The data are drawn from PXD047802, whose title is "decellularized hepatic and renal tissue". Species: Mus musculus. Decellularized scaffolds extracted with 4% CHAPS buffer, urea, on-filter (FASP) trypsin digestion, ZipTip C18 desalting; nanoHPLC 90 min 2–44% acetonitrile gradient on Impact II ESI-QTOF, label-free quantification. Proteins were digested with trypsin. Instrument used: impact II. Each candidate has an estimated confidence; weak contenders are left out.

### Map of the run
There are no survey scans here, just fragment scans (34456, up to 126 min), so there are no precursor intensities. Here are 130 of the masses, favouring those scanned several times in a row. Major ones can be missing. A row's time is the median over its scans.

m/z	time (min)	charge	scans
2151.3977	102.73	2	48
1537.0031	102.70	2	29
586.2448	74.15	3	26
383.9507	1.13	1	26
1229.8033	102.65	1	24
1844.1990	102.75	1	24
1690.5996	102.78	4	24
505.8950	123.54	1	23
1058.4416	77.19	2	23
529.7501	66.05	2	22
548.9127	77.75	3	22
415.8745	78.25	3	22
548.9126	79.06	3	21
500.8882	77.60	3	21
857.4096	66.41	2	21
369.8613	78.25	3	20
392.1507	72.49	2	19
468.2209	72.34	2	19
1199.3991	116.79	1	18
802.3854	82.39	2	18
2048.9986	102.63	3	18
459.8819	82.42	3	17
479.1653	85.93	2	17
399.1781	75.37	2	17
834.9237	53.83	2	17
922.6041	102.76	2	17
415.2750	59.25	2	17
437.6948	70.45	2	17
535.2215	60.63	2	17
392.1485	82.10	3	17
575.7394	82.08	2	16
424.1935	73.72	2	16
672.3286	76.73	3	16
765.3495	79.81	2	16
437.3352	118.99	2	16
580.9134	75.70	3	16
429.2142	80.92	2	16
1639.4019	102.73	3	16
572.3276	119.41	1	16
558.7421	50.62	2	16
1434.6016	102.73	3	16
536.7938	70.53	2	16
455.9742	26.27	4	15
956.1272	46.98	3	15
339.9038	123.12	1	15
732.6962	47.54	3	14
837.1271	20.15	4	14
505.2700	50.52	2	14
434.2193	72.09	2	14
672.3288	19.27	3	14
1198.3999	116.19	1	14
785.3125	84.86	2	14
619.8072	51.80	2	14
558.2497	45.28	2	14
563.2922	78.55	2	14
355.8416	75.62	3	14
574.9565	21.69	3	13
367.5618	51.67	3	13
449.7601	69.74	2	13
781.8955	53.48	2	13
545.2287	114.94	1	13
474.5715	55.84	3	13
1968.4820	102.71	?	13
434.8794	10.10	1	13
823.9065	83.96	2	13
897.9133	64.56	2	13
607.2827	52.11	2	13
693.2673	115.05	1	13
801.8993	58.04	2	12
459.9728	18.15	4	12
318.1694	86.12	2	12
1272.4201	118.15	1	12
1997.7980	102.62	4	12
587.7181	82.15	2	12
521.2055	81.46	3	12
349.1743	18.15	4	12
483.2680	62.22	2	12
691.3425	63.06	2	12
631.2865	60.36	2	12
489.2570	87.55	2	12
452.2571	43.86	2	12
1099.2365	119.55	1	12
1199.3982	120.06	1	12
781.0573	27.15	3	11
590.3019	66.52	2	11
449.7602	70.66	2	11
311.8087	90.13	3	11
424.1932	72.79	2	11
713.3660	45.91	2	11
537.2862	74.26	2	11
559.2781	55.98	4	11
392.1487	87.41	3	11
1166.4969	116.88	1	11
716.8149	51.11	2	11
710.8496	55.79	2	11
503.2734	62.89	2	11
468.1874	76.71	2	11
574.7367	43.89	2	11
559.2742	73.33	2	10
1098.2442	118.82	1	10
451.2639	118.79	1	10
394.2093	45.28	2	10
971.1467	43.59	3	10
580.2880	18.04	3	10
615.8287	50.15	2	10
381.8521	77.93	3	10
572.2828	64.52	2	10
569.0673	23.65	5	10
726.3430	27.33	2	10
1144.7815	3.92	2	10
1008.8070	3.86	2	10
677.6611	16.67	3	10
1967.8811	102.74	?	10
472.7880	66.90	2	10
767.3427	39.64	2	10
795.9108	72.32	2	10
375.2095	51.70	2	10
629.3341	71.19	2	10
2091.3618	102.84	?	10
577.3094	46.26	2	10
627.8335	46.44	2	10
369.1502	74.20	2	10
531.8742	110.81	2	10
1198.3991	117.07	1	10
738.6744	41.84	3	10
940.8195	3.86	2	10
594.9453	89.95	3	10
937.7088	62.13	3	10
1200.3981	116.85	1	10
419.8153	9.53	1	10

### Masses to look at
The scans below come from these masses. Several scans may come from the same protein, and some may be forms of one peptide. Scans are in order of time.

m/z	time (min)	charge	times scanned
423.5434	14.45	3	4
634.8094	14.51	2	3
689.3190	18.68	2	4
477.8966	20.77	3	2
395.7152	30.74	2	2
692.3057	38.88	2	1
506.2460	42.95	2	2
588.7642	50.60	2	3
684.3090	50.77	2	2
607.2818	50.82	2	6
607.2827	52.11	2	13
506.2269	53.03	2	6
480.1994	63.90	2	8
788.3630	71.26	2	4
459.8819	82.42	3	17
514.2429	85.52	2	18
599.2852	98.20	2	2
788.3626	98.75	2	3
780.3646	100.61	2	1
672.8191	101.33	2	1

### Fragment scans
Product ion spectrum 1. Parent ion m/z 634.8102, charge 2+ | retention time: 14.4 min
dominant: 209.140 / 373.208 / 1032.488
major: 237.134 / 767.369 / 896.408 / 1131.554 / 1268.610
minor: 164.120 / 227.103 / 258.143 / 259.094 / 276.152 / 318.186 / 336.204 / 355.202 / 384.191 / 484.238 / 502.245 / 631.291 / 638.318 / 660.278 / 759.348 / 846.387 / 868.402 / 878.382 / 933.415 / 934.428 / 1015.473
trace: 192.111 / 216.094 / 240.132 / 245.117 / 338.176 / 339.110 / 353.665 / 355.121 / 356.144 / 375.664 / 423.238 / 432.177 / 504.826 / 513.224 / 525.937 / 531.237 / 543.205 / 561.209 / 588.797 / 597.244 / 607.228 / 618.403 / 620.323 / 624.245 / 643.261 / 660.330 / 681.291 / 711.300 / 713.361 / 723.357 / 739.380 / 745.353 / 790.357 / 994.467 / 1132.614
Labelled peaks:
y2 +EK 276.152
y3 +P 373.208
y4 +E 502.245
y5 +E 631.291
y7 +TN 846.387
y8 +S 933.415
y9 +V 1032.488
y10 +V 1131.554
b2 +HV 237.134
b3 +V 336.204
b4 +S 423.238
b6 +TN 638.318
b7 +E 767.369
b7(2+) 384.191
b8 +E 896.408
y2-H2O 258.143
y3-H2O 355.202
y4-H2O 484.238
y9-NH3 1015.473
b3-H2O 318.186
b6-H2O 620.323
a2 209.140
p 1268.610
internal EP 227.103
internal EE 259.094
internal EEP 356.144
Leading candidate: HVVSTNEEPEK
ID confidence: very high
Source protein: Tubulointerstitial nephritis antigen-like (Tinag, Q9WUR0)

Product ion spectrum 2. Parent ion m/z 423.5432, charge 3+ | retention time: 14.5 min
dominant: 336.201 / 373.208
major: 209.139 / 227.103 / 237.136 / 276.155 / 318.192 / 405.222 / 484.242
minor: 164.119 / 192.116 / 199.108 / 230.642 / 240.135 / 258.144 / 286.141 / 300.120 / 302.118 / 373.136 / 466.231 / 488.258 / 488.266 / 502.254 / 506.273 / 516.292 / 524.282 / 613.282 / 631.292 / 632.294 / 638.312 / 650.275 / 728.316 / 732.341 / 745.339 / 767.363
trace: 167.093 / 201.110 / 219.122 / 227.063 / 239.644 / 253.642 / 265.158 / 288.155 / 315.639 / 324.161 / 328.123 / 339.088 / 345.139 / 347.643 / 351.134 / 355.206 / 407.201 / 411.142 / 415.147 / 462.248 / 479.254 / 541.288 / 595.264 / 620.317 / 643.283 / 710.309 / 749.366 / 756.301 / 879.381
The same neutral mass as scan 1, in a different charge state and at about the same time. Shared peaks include scan 1's b2, b3, b7, y2, y3, y4 and y5.
Labelled peaks:
y2 +EK 276.155
y3 +P 373.208
y4 +E 502.254
y5 +E 631.292
y6 +N 745.339
b2 +HV 237.136
b3 +V 336.201
b5 +ST 524.282
b7 +NE 767.363
y2-H2O 258.144
y4-H2O 484.242
y5-H2O 613.282
y6-NH3 728.316
b2-H2O 219.122
b3-H2O 318.192
b4-H2O 405.222
b5-H2O 506.273
b5-H2O(2+) 253.642
b6-H2O 620.317
b7-H2O 749.366
b8-NH3 879.381
a2 209.139
internal EP-CO 199.108
internal EP 227.103
internal VST 288.155
internal TNE 345.139
internal NEE 373.136
Leading candidate: HVVSTNEEPEK
ID confidence: very high
Source protein: Tubulointerstitial nephritis antigen-like (Tinag, Q9WUR0)

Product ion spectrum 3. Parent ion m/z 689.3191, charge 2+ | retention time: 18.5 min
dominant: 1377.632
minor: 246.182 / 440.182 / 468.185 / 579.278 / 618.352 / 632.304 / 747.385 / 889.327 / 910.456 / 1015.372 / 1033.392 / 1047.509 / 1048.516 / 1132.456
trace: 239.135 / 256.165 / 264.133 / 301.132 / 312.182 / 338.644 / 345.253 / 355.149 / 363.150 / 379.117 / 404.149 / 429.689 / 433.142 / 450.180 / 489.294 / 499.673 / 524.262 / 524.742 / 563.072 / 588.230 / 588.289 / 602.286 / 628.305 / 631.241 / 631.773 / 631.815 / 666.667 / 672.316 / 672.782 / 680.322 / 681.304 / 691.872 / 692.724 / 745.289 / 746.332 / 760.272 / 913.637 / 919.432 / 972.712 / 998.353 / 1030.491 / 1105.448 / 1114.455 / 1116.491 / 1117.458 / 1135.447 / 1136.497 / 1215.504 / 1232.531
Labelled peaks:
y2 +VK 246.182
y3 +V 345.253
y5 +GS 489.294
y6 +E 618.352
y7 +E 747.385
y8 +Y 910.456
y9 +H 1047.509
y9(2+) 524.262
y10(2+) +Q 588.289
y11(2+) +S 631.815
b4 468.185
b5 +Y 631.241
b7 +EE 889.327
b9 +GS 1033.392
b10 +V 1132.456
y9-NH3 1030.491
y10-H2O(2+) 579.278
b4-H2O 450.180
b9-H2O 1015.372
b10-H2O 1114.455
p-H2O(2+) 680.322
p 1377.632
internal HY 301.132
y9+i 1048.516
Leading candidate: DSQHYEEGSVVK
ID confidence: very high
Source protein: Tubulointerstitial nephritis antigen-like (Tinag, Q9WUR0)

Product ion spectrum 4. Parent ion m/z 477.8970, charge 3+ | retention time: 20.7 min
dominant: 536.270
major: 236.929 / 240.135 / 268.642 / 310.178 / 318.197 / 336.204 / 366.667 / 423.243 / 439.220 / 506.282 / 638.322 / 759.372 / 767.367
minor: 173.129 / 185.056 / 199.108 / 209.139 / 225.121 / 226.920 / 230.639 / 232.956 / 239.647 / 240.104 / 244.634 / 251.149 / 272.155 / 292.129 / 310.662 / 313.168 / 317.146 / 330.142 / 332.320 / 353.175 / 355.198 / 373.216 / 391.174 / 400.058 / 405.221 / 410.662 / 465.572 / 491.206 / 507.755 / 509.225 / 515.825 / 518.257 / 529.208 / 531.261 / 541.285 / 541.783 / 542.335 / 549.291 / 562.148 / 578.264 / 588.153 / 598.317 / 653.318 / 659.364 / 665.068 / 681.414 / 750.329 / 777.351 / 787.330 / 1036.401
Against scan 2, this peptide measures about 163.06 Da heavier. Recurring here: scan 2's b3 and b7. Moved by the same mass: scan 2's y2 to 439.220 (y3 here), y3 to 536.270 (y4 here).
Labelled peaks:
y2 +KY 310.178
y3 +E 439.220
y4 +P 536.270
y4(2+) 268.642
b3 +HVV 336.204
b4 +S 423.243
b6 +TN 638.322
b7 +E 767.367
y4-H2O 518.257
b3-H2O 318.197
b4-H2O 405.221
b5-H2O 506.282
b6-H2O(2+) 310.662
b7-NH3 750.329
a2 209.139
internal PEK 355.198
Leading candidate: HVVSTNEEPEKY
ID confidence: very high
Source protein: Tubulointerstitial nephritis antigen-like (Tinag, Q9WUR0)

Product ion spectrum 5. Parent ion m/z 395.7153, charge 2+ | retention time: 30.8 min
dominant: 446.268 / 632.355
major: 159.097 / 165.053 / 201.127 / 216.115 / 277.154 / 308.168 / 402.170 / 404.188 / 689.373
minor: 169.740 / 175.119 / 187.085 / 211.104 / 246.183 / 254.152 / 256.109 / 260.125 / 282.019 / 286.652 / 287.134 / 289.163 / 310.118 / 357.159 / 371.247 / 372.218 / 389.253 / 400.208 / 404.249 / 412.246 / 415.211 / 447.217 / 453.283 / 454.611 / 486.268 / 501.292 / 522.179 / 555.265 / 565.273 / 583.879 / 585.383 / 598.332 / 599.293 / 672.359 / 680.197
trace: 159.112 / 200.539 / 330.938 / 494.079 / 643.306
Labelled peaks:
y1 +R 175.119
y3 +TL 389.253
y4 +G 446.268
y5 +W 632.355
y6 +G 689.373
b4 402.170
y3-H2O 371.247
y3-NH3 372.218
y5-NH3(2+) 308.168
y6-NH3 672.359
Leading candidate: TGWGTLR
ID confidence: very high
Source protein: Tubulointerstitial nephritis antigen-like (Tinag, Q9WUR0)

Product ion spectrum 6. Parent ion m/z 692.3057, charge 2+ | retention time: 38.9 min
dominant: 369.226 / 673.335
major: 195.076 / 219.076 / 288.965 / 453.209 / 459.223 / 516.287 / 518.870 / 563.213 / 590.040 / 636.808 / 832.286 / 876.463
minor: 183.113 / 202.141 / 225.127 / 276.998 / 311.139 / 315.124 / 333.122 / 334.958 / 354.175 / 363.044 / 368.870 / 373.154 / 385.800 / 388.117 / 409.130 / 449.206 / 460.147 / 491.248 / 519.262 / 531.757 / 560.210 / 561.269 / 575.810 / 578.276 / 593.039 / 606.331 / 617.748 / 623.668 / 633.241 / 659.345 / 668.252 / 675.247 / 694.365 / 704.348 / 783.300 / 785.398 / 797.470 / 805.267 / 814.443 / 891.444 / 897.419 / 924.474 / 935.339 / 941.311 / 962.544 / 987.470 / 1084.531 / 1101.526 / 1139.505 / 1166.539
Labelled peaks: nothing assigned
Leading candidate: unidentified

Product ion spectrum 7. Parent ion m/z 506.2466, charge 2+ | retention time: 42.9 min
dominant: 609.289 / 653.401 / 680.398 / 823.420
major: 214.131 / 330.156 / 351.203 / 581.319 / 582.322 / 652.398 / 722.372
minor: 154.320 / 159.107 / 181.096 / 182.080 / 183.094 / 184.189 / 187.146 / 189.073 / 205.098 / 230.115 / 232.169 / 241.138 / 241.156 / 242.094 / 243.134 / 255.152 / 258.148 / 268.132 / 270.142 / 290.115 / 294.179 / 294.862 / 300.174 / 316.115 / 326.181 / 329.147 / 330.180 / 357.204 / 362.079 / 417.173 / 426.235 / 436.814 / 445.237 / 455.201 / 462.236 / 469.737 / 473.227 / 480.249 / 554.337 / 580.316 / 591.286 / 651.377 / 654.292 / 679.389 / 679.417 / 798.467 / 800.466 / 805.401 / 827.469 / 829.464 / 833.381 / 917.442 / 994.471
Labelled peaks:
y2 +FK 294.179
y3 +G 351.203
y4 +E 480.249
y5 +E 609.289
y6 +L 722.372
y7 +T 823.420
b2 +GM 189.073
b3 +T 290.115
y4-H2O 462.236
y5-H2O 591.286
y7-H2O 805.401
internal EEG 316.115
internal TLEE 473.227
Leading candidate: GMTLEEGFK
ID confidence: very high
Source protein: Tubulointerstitial nephritis antigen-like (Tinag, Q9WUR0)

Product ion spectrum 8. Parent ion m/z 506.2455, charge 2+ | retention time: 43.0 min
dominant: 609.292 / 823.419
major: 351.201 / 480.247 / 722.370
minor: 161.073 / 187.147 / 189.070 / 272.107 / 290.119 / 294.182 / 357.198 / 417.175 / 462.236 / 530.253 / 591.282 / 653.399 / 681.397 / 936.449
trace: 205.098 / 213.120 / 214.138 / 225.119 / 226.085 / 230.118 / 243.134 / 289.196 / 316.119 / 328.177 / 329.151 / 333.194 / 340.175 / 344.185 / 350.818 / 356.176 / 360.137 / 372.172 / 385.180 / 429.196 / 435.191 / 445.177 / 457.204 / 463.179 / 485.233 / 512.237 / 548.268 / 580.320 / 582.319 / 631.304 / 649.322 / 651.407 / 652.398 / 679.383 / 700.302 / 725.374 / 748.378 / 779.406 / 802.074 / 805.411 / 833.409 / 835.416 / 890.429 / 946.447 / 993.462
The same precursor as scan 7 and at about the same time. Recurring here: scan 7's b2, b3, y2, y3, y4, y5, y6 and y7.
Labelled peaks:
y2 +FK 294.182
y3 +G 351.201
y4 +E 480.247
y5 +E 609.292
y6 +L 722.370
y7 +T 823.419
b2 +GM 189.070
b3 +T 290.119
y3-H2O 333.194
y4-H2O 462.236
y5-H2O 591.282
y7-H2O 805.411
y8-H2O 936.449
b3-H2O 272.107
b7-H2O 700.302
a2 161.073
internal GF 205.098
internal LE 243.134
internal TLE 344.185
internal LEEG 429.196
Leading candidate: GMTLEEGFK
ID confidence: very high
Source protein: Tubulointerstitial nephritis antigen-like (Tinag, Q9WUR0)

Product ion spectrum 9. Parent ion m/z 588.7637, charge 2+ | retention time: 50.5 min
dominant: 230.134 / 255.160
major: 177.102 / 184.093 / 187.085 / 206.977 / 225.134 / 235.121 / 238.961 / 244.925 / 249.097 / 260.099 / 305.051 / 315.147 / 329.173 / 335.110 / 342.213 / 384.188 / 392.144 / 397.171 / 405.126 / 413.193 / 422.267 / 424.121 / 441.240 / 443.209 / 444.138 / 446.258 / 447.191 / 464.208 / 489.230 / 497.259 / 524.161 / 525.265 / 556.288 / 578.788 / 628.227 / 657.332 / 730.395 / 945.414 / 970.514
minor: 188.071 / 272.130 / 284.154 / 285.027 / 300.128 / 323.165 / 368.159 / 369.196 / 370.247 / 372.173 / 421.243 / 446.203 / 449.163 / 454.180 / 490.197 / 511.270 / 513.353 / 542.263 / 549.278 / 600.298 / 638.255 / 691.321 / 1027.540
Labelled peaks:
b3 +AWG 315.147
b4 +Q 443.209
b5 +L 556.288
b6 +T 657.332
Leading candidate: AWGQLTSSDDP
ID confidence: low
Source protein: Tubulointerstitial nephritis antigen-like (Tinag, Q9WUR0), if the peptide is right

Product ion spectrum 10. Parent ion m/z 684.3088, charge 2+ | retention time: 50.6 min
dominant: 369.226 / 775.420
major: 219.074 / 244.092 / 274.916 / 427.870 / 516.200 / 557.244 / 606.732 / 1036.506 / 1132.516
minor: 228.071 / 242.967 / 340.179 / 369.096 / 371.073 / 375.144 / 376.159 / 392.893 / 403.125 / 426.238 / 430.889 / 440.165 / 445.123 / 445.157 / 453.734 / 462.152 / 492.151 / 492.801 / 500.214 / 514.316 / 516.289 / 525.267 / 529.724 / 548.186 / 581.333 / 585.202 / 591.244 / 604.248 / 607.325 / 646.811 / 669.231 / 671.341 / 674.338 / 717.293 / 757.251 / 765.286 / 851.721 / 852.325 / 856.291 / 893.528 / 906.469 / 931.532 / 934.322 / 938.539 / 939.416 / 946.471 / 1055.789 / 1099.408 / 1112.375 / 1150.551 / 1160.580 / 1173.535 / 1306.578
Labelled peaks:
y3 +PPR 369.226
y4 +F 516.289
y7 +TAS 775.420
y8(2+) +M 453.734
b7 765.286
b8 +S 852.325
y10-NH3 1132.516
Leading candidate: SMNEMTASFPPR
ID confidence: low
Source protein: Tubulointerstitial nephritis antigen-like (Tinag, Q9WUR0), if the peptide is right

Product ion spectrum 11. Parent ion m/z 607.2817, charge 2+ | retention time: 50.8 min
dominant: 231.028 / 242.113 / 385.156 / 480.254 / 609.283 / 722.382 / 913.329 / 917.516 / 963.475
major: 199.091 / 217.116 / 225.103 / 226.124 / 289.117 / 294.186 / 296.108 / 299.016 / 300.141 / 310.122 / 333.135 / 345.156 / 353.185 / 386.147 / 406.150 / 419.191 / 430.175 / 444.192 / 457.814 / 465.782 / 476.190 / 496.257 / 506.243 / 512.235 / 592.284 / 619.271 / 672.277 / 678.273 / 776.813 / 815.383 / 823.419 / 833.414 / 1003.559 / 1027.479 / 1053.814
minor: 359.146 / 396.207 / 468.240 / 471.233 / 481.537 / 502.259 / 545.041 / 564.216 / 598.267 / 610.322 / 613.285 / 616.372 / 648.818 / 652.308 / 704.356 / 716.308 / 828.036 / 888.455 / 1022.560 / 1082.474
Relative to scan 7, this peptide measures about 202.07 Da heavier. Recurring here: that scan's y2, y4, y5, y6 and y7.
Labelled peaks:
y2 +FK 294.186
y4 +EG 480.254
y5 +E 609.283
y6 +L 722.382
y7 +T 823.419
y9 +GM(ox) 1027.479
y6-H2O 704.356
y6-NH3(2+) 353.185
b6-H2O 716.308
p-H2O(2+) 598.267
Leading candidate: WGM(ox)TLEEGFK
ID confidence: very high
Source protein: Tubulointerstitial nephritis antigen-like (Tinag, Q9WUR0)

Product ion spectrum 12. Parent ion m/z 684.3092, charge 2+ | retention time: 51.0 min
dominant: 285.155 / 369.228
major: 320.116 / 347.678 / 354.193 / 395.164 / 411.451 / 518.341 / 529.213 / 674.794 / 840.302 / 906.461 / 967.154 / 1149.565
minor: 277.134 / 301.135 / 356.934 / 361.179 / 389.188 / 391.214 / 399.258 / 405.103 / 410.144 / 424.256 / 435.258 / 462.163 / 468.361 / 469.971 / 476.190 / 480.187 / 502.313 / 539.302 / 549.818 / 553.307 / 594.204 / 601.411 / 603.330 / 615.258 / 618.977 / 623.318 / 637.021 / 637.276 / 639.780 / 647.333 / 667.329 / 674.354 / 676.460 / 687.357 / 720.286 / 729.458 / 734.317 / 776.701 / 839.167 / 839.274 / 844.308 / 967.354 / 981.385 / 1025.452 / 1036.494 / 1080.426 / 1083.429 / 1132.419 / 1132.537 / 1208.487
Labelled peaks:
y3 +PPR 369.228
y5 +SF 603.330
y6 +A 674.354
y8 +MT 906.461
y10 +NE 1149.565
b4 462.163
y10-NH3 1132.537
b9-H2O 981.385
Leading candidate: SMNEMTASFPPR
ID confidence: low
Source protein: Tubulointerstitial nephritis antigen-like (Tinag, Q9WUR0), if the peptide is right

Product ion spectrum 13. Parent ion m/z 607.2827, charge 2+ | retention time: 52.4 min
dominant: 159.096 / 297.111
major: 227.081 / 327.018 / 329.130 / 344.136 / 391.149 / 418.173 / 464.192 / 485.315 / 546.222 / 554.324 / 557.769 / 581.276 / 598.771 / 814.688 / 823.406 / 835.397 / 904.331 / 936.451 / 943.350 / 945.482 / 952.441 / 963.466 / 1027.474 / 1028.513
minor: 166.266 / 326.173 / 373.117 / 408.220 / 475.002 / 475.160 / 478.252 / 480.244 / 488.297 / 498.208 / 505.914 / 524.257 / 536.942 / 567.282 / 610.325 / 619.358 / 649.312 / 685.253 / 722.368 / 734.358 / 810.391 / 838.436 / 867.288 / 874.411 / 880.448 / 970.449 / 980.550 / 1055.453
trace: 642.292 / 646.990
The same precursor as scan 11, but 2 min later. The peaks in common include scan 11's y4, y6, y7 and y9.
Labelled peaks:
y4 480.244
y6 +LE 722.368
y7 +T 823.406
y8 +M(ox) 970.449
y9 +G 1027.474
y8-H2O 952.441
p-NH3(2+) 598.771
Leading candidate: WGM(ox)TLEEGFK
ID confidence: high
Source protein: Tubulointerstitial nephritis antigen-like (Tinag, Q9WUR0)

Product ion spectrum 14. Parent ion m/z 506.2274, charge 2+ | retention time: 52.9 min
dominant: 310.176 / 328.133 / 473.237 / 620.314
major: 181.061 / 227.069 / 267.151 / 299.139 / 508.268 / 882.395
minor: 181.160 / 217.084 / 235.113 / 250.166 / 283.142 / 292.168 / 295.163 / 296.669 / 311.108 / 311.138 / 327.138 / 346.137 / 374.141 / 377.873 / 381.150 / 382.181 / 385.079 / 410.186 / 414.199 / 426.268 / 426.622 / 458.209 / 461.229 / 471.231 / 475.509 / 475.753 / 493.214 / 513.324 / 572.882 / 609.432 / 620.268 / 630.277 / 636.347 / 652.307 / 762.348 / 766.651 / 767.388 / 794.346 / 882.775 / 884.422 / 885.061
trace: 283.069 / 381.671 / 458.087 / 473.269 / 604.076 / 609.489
Labelled peaks:
y2 +YK 310.176
y3 +Y 473.237
y4 +F 620.314
y5 +F 767.388
y6 +D 882.395
y2-H2O 292.168
b2-H2O 227.069
b3-H2O 374.141
a2 217.084
internal FFY 458.209
Leading candidate: EDFFYYK
ID confidence: very high
Source protein: Tubulointerstitial nephritis antigen-like (Tinag, Q9WUR0)

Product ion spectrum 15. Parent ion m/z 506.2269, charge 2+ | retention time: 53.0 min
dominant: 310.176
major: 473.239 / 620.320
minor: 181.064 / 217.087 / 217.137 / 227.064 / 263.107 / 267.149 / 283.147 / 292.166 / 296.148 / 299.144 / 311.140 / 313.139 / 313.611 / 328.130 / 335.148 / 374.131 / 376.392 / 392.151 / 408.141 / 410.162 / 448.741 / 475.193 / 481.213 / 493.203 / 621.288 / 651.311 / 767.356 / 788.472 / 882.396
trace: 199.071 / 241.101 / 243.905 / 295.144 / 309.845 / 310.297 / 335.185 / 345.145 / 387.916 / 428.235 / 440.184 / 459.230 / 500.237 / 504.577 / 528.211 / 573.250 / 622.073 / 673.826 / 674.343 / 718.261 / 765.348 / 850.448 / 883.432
Same precursor as scan 14 and at about the same time. Recurring here: scan 14's y2, y3, y4 and y6.
Labelled peaks:
y2 +YK 310.176
y3 +Y 473.239
y4 +F 620.320
y6 +DF 882.396
b3 +EDF 392.151
y2-H2O 292.166
b2-H2O 227.064
b3-H2O 374.131
internal FF-CO 267.149
internal FF 295.144
internal FY 311.140
Leading candidate: EDFFYYK
ID confidence: high
Source protein: Tubulointerstitial nephritis antigen-like (Tinag, Q9WUR0)

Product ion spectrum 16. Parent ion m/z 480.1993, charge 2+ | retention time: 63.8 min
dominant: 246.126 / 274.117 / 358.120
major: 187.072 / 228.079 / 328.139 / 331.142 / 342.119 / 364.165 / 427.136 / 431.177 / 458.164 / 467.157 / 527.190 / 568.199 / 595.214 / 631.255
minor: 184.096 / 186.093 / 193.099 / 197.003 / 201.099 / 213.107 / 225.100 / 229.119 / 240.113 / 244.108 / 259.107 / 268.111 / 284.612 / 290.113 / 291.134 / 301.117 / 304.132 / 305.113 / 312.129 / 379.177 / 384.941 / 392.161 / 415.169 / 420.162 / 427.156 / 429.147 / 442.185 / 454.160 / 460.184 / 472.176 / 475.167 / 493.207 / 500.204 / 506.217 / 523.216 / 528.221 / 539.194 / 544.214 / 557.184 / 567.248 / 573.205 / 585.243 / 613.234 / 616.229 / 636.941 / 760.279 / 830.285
Labelled peaks: nothing assigned
Leading candidate: no confident match

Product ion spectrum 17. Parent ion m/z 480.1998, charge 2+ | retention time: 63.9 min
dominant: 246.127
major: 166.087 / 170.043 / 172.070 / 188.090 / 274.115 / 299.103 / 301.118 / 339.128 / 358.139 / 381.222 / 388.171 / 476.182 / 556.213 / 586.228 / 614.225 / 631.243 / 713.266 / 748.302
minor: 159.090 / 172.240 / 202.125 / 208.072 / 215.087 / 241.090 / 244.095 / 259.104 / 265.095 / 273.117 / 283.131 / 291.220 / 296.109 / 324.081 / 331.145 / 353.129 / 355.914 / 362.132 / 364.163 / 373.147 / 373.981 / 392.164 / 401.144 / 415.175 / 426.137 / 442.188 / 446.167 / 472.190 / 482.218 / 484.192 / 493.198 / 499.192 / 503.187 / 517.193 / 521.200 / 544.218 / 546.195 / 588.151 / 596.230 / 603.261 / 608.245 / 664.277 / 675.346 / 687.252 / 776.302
Labelled peaks:
y1 +F 166.087
b2 +SW 274.115
b3 +G 331.145
b6 +ENG 631.243
b5-H2O 556.213
b6-NH3 614.225
b7-H2O 776.302
a2 246.127
imm. W 159.090
Leading candidate: SWGENGYF
ID confidence: high
Source protein: Tubulointerstitial nephritis antigen-like (Tinag, Q9WUR0)

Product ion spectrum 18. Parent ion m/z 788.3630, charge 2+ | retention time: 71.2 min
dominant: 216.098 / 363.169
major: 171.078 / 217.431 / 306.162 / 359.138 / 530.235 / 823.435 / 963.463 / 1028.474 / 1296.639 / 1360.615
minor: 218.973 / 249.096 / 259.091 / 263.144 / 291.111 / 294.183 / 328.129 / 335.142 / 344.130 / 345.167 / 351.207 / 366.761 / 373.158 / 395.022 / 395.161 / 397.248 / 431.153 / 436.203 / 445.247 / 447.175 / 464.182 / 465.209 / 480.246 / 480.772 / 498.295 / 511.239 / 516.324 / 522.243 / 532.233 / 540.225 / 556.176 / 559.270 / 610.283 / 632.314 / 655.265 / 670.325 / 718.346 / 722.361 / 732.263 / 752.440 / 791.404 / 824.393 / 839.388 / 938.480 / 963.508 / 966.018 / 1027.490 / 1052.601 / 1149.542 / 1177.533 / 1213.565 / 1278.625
Against scan 13, the neutral mass is about 362.16 Da heavier. The peaks in common include scan 13's y4, y6 and y9.
Labelled peaks:
y2 +FK 294.183
y3 +G 351.207
y4 +E 480.246
y6 +LE 722.361
y7 +T 823.435
y9 +GM(ox) 1027.490
y10 +W 1213.565
y11 +F 1360.615
b2 +SQ 216.098
b3 +F 363.169
y11-CH4SO 1296.639
b4-NH3 532.233
Leading candidate: SQFWGM(ox)TLEEGFK
ID confidence: very high
Source protein: Tubulointerstitial nephritis antigen-like (Tinag, Q9WUR0)

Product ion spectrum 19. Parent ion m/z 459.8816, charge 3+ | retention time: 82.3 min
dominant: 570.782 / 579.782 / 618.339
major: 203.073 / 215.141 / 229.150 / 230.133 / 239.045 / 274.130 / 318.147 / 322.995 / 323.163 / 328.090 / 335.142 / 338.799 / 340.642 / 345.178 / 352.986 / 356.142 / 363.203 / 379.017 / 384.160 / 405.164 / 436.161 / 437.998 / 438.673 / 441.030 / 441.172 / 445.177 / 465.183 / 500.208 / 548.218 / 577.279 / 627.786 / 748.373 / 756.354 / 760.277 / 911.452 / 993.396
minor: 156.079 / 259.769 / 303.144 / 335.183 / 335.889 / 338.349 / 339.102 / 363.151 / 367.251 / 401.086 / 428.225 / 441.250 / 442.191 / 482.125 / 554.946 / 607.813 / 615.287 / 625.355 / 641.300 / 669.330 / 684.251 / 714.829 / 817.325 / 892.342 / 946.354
Labelled peaks: nothing assigned
Leading candidate: unidentified

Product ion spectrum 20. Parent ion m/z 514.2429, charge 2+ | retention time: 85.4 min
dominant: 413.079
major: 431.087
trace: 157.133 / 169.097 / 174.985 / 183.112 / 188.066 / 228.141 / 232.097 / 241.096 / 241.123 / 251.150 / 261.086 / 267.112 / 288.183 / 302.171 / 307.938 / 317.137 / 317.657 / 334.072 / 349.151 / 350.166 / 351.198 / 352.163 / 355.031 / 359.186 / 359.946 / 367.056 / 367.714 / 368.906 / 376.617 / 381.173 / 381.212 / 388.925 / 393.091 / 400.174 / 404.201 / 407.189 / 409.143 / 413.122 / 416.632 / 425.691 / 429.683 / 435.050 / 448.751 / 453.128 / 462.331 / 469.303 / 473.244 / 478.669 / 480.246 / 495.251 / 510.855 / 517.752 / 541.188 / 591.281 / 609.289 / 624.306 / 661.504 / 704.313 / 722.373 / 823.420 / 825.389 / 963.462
Relative to scan 7, this peptide measures about 15.99 Da heavier. Shared peaks include that scan's y4, y5, y6 and y7.
Labelled peaks:
y4 480.246
y5 +E 609.289
y6 +L 722.373
y7 +T 823.420
y5-H2O 591.281
Leading candidate: GM(ox)TLEEGFK
ID confidence: high
Source protein: Tubulointerstitial nephritis antigen-like (Tinag, Q9WUR0)

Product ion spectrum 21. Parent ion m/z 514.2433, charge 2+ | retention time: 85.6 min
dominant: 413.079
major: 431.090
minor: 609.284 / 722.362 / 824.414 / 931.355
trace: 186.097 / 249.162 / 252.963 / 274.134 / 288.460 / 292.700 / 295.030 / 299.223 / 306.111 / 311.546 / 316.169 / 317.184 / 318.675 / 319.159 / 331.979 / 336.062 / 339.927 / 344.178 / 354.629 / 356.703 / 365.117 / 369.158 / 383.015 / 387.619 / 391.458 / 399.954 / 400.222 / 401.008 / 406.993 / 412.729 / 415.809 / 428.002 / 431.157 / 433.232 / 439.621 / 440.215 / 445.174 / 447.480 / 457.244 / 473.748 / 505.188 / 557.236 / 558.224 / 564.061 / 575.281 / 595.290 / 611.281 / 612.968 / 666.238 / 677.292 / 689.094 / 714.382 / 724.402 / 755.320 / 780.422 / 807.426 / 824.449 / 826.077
Labelled peaks: nothing assigned
Leading candidate: no confident match

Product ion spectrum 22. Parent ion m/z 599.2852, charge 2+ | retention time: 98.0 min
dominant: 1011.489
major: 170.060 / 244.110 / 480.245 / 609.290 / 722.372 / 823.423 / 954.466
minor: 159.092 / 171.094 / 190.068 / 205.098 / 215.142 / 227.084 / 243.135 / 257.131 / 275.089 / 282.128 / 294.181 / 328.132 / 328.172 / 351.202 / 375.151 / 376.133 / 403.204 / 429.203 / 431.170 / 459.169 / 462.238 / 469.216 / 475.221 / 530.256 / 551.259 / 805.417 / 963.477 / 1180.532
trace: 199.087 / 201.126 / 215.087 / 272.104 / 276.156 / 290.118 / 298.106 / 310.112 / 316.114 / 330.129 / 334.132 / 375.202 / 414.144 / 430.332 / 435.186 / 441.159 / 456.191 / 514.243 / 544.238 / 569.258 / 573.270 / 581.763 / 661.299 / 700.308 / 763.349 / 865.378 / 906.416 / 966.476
Compared with scan 11, this peptide measures about 15.99 Da lighter. Shared peaks include scan 11's y2, y4, y5, y6 and y7. Shifted by that mass: that scan's y9 to 1011.489.
Labelled peaks:
y2 +FK 294.181
y3 +G 351.202
y4 +E 480.245
y5 +E 609.290
y6 +L 722.372
y7 +T 823.423
y8 +M 954.466
y9 +G 1011.489
b2 +WG 244.110
b3 +M 375.151
y4-H2O 462.238
y7-H2O 805.417
y7-H2O(2+) 403.204
y8-NH3(2+) 469.216
b6-H2O 700.308
internal GF 205.098
internal TL 215.142
internal LE 243.135
internal GMT 290.118
internal EEG-H2O 298.106
internal EEG 316.114
internal LEEG 429.203
internal MTLE 475.221
imm. W 159.092
Leading candidate: WGMTLEEGFK
ID confidence: very high
Source protein: Tubulointerstitial nephritis antigen-like (Tinag, Q9WUR0)

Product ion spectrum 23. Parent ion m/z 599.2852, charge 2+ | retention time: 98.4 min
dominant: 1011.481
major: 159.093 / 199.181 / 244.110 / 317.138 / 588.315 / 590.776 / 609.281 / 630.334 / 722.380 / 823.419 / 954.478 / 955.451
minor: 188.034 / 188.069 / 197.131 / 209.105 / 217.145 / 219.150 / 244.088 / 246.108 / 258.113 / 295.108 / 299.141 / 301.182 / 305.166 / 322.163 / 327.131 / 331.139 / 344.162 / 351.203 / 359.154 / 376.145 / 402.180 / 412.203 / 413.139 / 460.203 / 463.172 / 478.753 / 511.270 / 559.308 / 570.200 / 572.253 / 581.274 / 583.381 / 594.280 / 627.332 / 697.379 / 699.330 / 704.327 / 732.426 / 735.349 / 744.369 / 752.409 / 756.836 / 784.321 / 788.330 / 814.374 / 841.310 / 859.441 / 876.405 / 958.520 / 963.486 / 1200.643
The same precursor as scan 22 and at about the same time. The peaks in common include scan 22's b2, y3, y5, y6, y7, y8 and y9.
Labelled peaks:
y3 +GFK 351.203
y5 +EE 609.281
y6 +L 722.380
y7 +T 823.419
y8 +M 954.478
y9 +G 1011.481
b2 +WG 244.110
p-NH3(2+) 590.776
imm. W 159.093
Leading candidate: WGMTLEEGFK
ID confidence: very high
Source protein: Tubulointerstitial nephritis antigen-like (Tinag, Q9WUR0)

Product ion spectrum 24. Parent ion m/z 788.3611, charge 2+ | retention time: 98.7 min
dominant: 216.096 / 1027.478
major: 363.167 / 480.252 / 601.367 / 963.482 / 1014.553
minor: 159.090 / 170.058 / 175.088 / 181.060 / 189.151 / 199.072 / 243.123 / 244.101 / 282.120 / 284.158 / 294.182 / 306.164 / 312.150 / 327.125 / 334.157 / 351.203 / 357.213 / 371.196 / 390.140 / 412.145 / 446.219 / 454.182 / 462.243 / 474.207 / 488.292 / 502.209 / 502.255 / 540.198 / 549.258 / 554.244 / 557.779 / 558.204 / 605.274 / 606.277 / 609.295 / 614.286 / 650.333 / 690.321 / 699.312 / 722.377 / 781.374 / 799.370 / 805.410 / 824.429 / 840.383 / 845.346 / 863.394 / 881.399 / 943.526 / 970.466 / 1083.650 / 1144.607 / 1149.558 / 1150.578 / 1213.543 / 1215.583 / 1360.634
The same precursor as scan 18, but 27 min later. Shared peaks include scan 18's b3, y2, y3, y4, y6, y9, y10 and y11.
Labelled peaks:
y2 +FK 294.182
y3 +G 351.203
y4 +E 480.252
y5 +E 609.295
y6 +L 722.377
y8 +M(ox)T 970.466
y9 +G 1027.478
y10 +W 1213.543
y11 +F 1360.634
b2 +SQ 216.096
b3 +F 363.167
b5 +WG 606.277
y4-H2O 462.243
y7-H2O 805.410
y9-CH4SO 963.482
y10-CH4SO 1149.558
b2-NH3 199.072
internal FW-CO 306.164
internal FW 334.157
imm. W 159.090
Leading candidate: SQFWGM(ox)TLEEGFK
ID confidence: very high
Source protein: Tubulointerstitial nephritis antigen-like (Tinag, Q9WUR0)

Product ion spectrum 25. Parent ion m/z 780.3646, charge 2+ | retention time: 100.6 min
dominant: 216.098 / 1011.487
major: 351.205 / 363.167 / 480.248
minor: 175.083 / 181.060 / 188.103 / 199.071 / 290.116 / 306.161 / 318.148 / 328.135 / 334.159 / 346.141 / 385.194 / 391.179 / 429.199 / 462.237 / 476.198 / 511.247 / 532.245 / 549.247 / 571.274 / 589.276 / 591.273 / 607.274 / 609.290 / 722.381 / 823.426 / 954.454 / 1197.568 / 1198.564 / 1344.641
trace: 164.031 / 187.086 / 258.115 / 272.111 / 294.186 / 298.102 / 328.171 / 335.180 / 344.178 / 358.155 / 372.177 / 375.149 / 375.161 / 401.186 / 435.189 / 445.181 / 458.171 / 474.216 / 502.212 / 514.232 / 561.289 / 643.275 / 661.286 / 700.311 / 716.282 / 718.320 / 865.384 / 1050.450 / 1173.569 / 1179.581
Against scan 24, the neutral mass is about 15.99 Da lighter. The peaks in common include scan 24's b2, b3, y2, y3, y4, y5 and y6. Shifted by that mass: scan 24's y8 to 954.454, y9 to 1011.487, y10 to 1197.568, y11 to 1344.641.
Labelled peaks:
y2 +FK 294.186
y3 +G 351.205
y4 +E 480.248
y5 +E 609.290
y6 +L 722.381
y7 +T 823.426
y8 +M 954.454
y9 +G 1011.487
y10 +W 1197.568
y11 +F 1344.641
b2 +SQ 216.098
b3 +F 363.167
b4 +W 549.247
y4-H2O 462.237
y5-H2O 591.273
b2-NH3 199.071
b3-NH3 346.141
a2 188.103
internal FW-CO 306.161
internal FW 334.159
internal LEE 372.177
internal WGM 375.149
internal FWG 391.179
internal LEEG 429.199
internal WGMT 476.198
Leading candidate: SQFWGMTLEEGFK
ID confidence: very high
Source protein: Tubulointerstitial nephritis antigen-like (Tinag, Q9WUR0)

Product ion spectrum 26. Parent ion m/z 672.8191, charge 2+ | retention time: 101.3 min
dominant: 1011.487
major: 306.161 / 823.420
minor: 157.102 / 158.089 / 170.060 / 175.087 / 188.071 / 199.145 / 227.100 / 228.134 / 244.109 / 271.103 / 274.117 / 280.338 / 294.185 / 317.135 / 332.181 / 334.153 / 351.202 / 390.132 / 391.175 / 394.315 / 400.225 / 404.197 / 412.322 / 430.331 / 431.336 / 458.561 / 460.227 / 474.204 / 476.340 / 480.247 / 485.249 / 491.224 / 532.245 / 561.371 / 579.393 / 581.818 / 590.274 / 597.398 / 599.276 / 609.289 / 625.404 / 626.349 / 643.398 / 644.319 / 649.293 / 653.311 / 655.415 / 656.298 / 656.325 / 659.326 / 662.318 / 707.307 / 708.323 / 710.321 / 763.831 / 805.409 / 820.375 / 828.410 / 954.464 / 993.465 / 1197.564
Compared with scan 22, this peptide measures about 147.07 Da heavier. Shared peaks include scan 22's y2, y3, y4, y5, y7, y8 and y9. Moved by the same mass: scan 22's b2 to 391.175 (b3 here).
Labelled peaks:
y2 +FK 294.185
y3 +G 351.202
y4 +E 480.247
y5 +E 609.289
y7 +TL 823.420
y8 +M 954.464
y9 +G 1011.487
y10 +W 1197.564
y10(2+) 599.276
b2 +FW 334.153
b3 +G 391.175
y7-H2O 805.409
y9-H2O 993.465
y10-H2O(2+) 590.274
a2 306.161
internal WG 244.109
Leading candidate: FWGMTLEEGFK
ID confidence: very high
Source protein: Tubulointerstitial nephritis antigen-like (Tinag, Q9WUR0)

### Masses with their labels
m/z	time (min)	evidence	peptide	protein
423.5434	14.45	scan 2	HVVSTNEEPEK	Tinag
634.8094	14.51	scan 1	HVVSTNEEPEK	Tinag
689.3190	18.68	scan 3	DSQHYEEGSVVK	Tinag
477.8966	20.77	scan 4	HVVSTNEEPEKY	Tinag
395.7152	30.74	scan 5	TGWGTLR	Tinag
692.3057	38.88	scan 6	unlabelled	-
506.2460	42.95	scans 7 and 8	GMTLEEGFK	Tinag
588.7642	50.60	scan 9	AWGQLTSSDDP (uncertain)	Tinag, if the peptide is right
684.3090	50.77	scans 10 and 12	SMNEMTASFPPR (uncertain)	Tinag, if the peptide is right
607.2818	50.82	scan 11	WGM(ox)TLEEGFK	Tinag
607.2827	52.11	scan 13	WGM(ox)TLEEGFK	Tinag
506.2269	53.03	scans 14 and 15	EDFFYYK	Tinag
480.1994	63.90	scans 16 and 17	SWGENGYF	Tinag
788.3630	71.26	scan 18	SQFWGM(ox)TLEEGFK	Tinag
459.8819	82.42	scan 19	unlabelled	-
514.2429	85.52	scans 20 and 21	GM(ox)TLEEGFK	Tinag
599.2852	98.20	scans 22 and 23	WGMTLEEGFK	Tinag
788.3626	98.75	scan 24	SQFWGM(ox)TLEEGFK	Tinag
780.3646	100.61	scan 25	SQFWGMTLEEGFK	Tinag
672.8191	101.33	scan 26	FWGMTLEEGFK	Tinag

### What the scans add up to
- Scans 1, 2, 3, 4, 5, 7, 8, 11, 13, 14, 15, 17, 18, 20, 22, 23, 24, 25 and 26: 10 peptides of Tubulointerstitial nephritis antigen-like (Tinag, Q9WUR0). These scans cover residues 122-133, 176-188, 381-387, 393-404, 415-421 and 440-447 of its 475 residues. Scans 9, 10 and 12 may belong here too.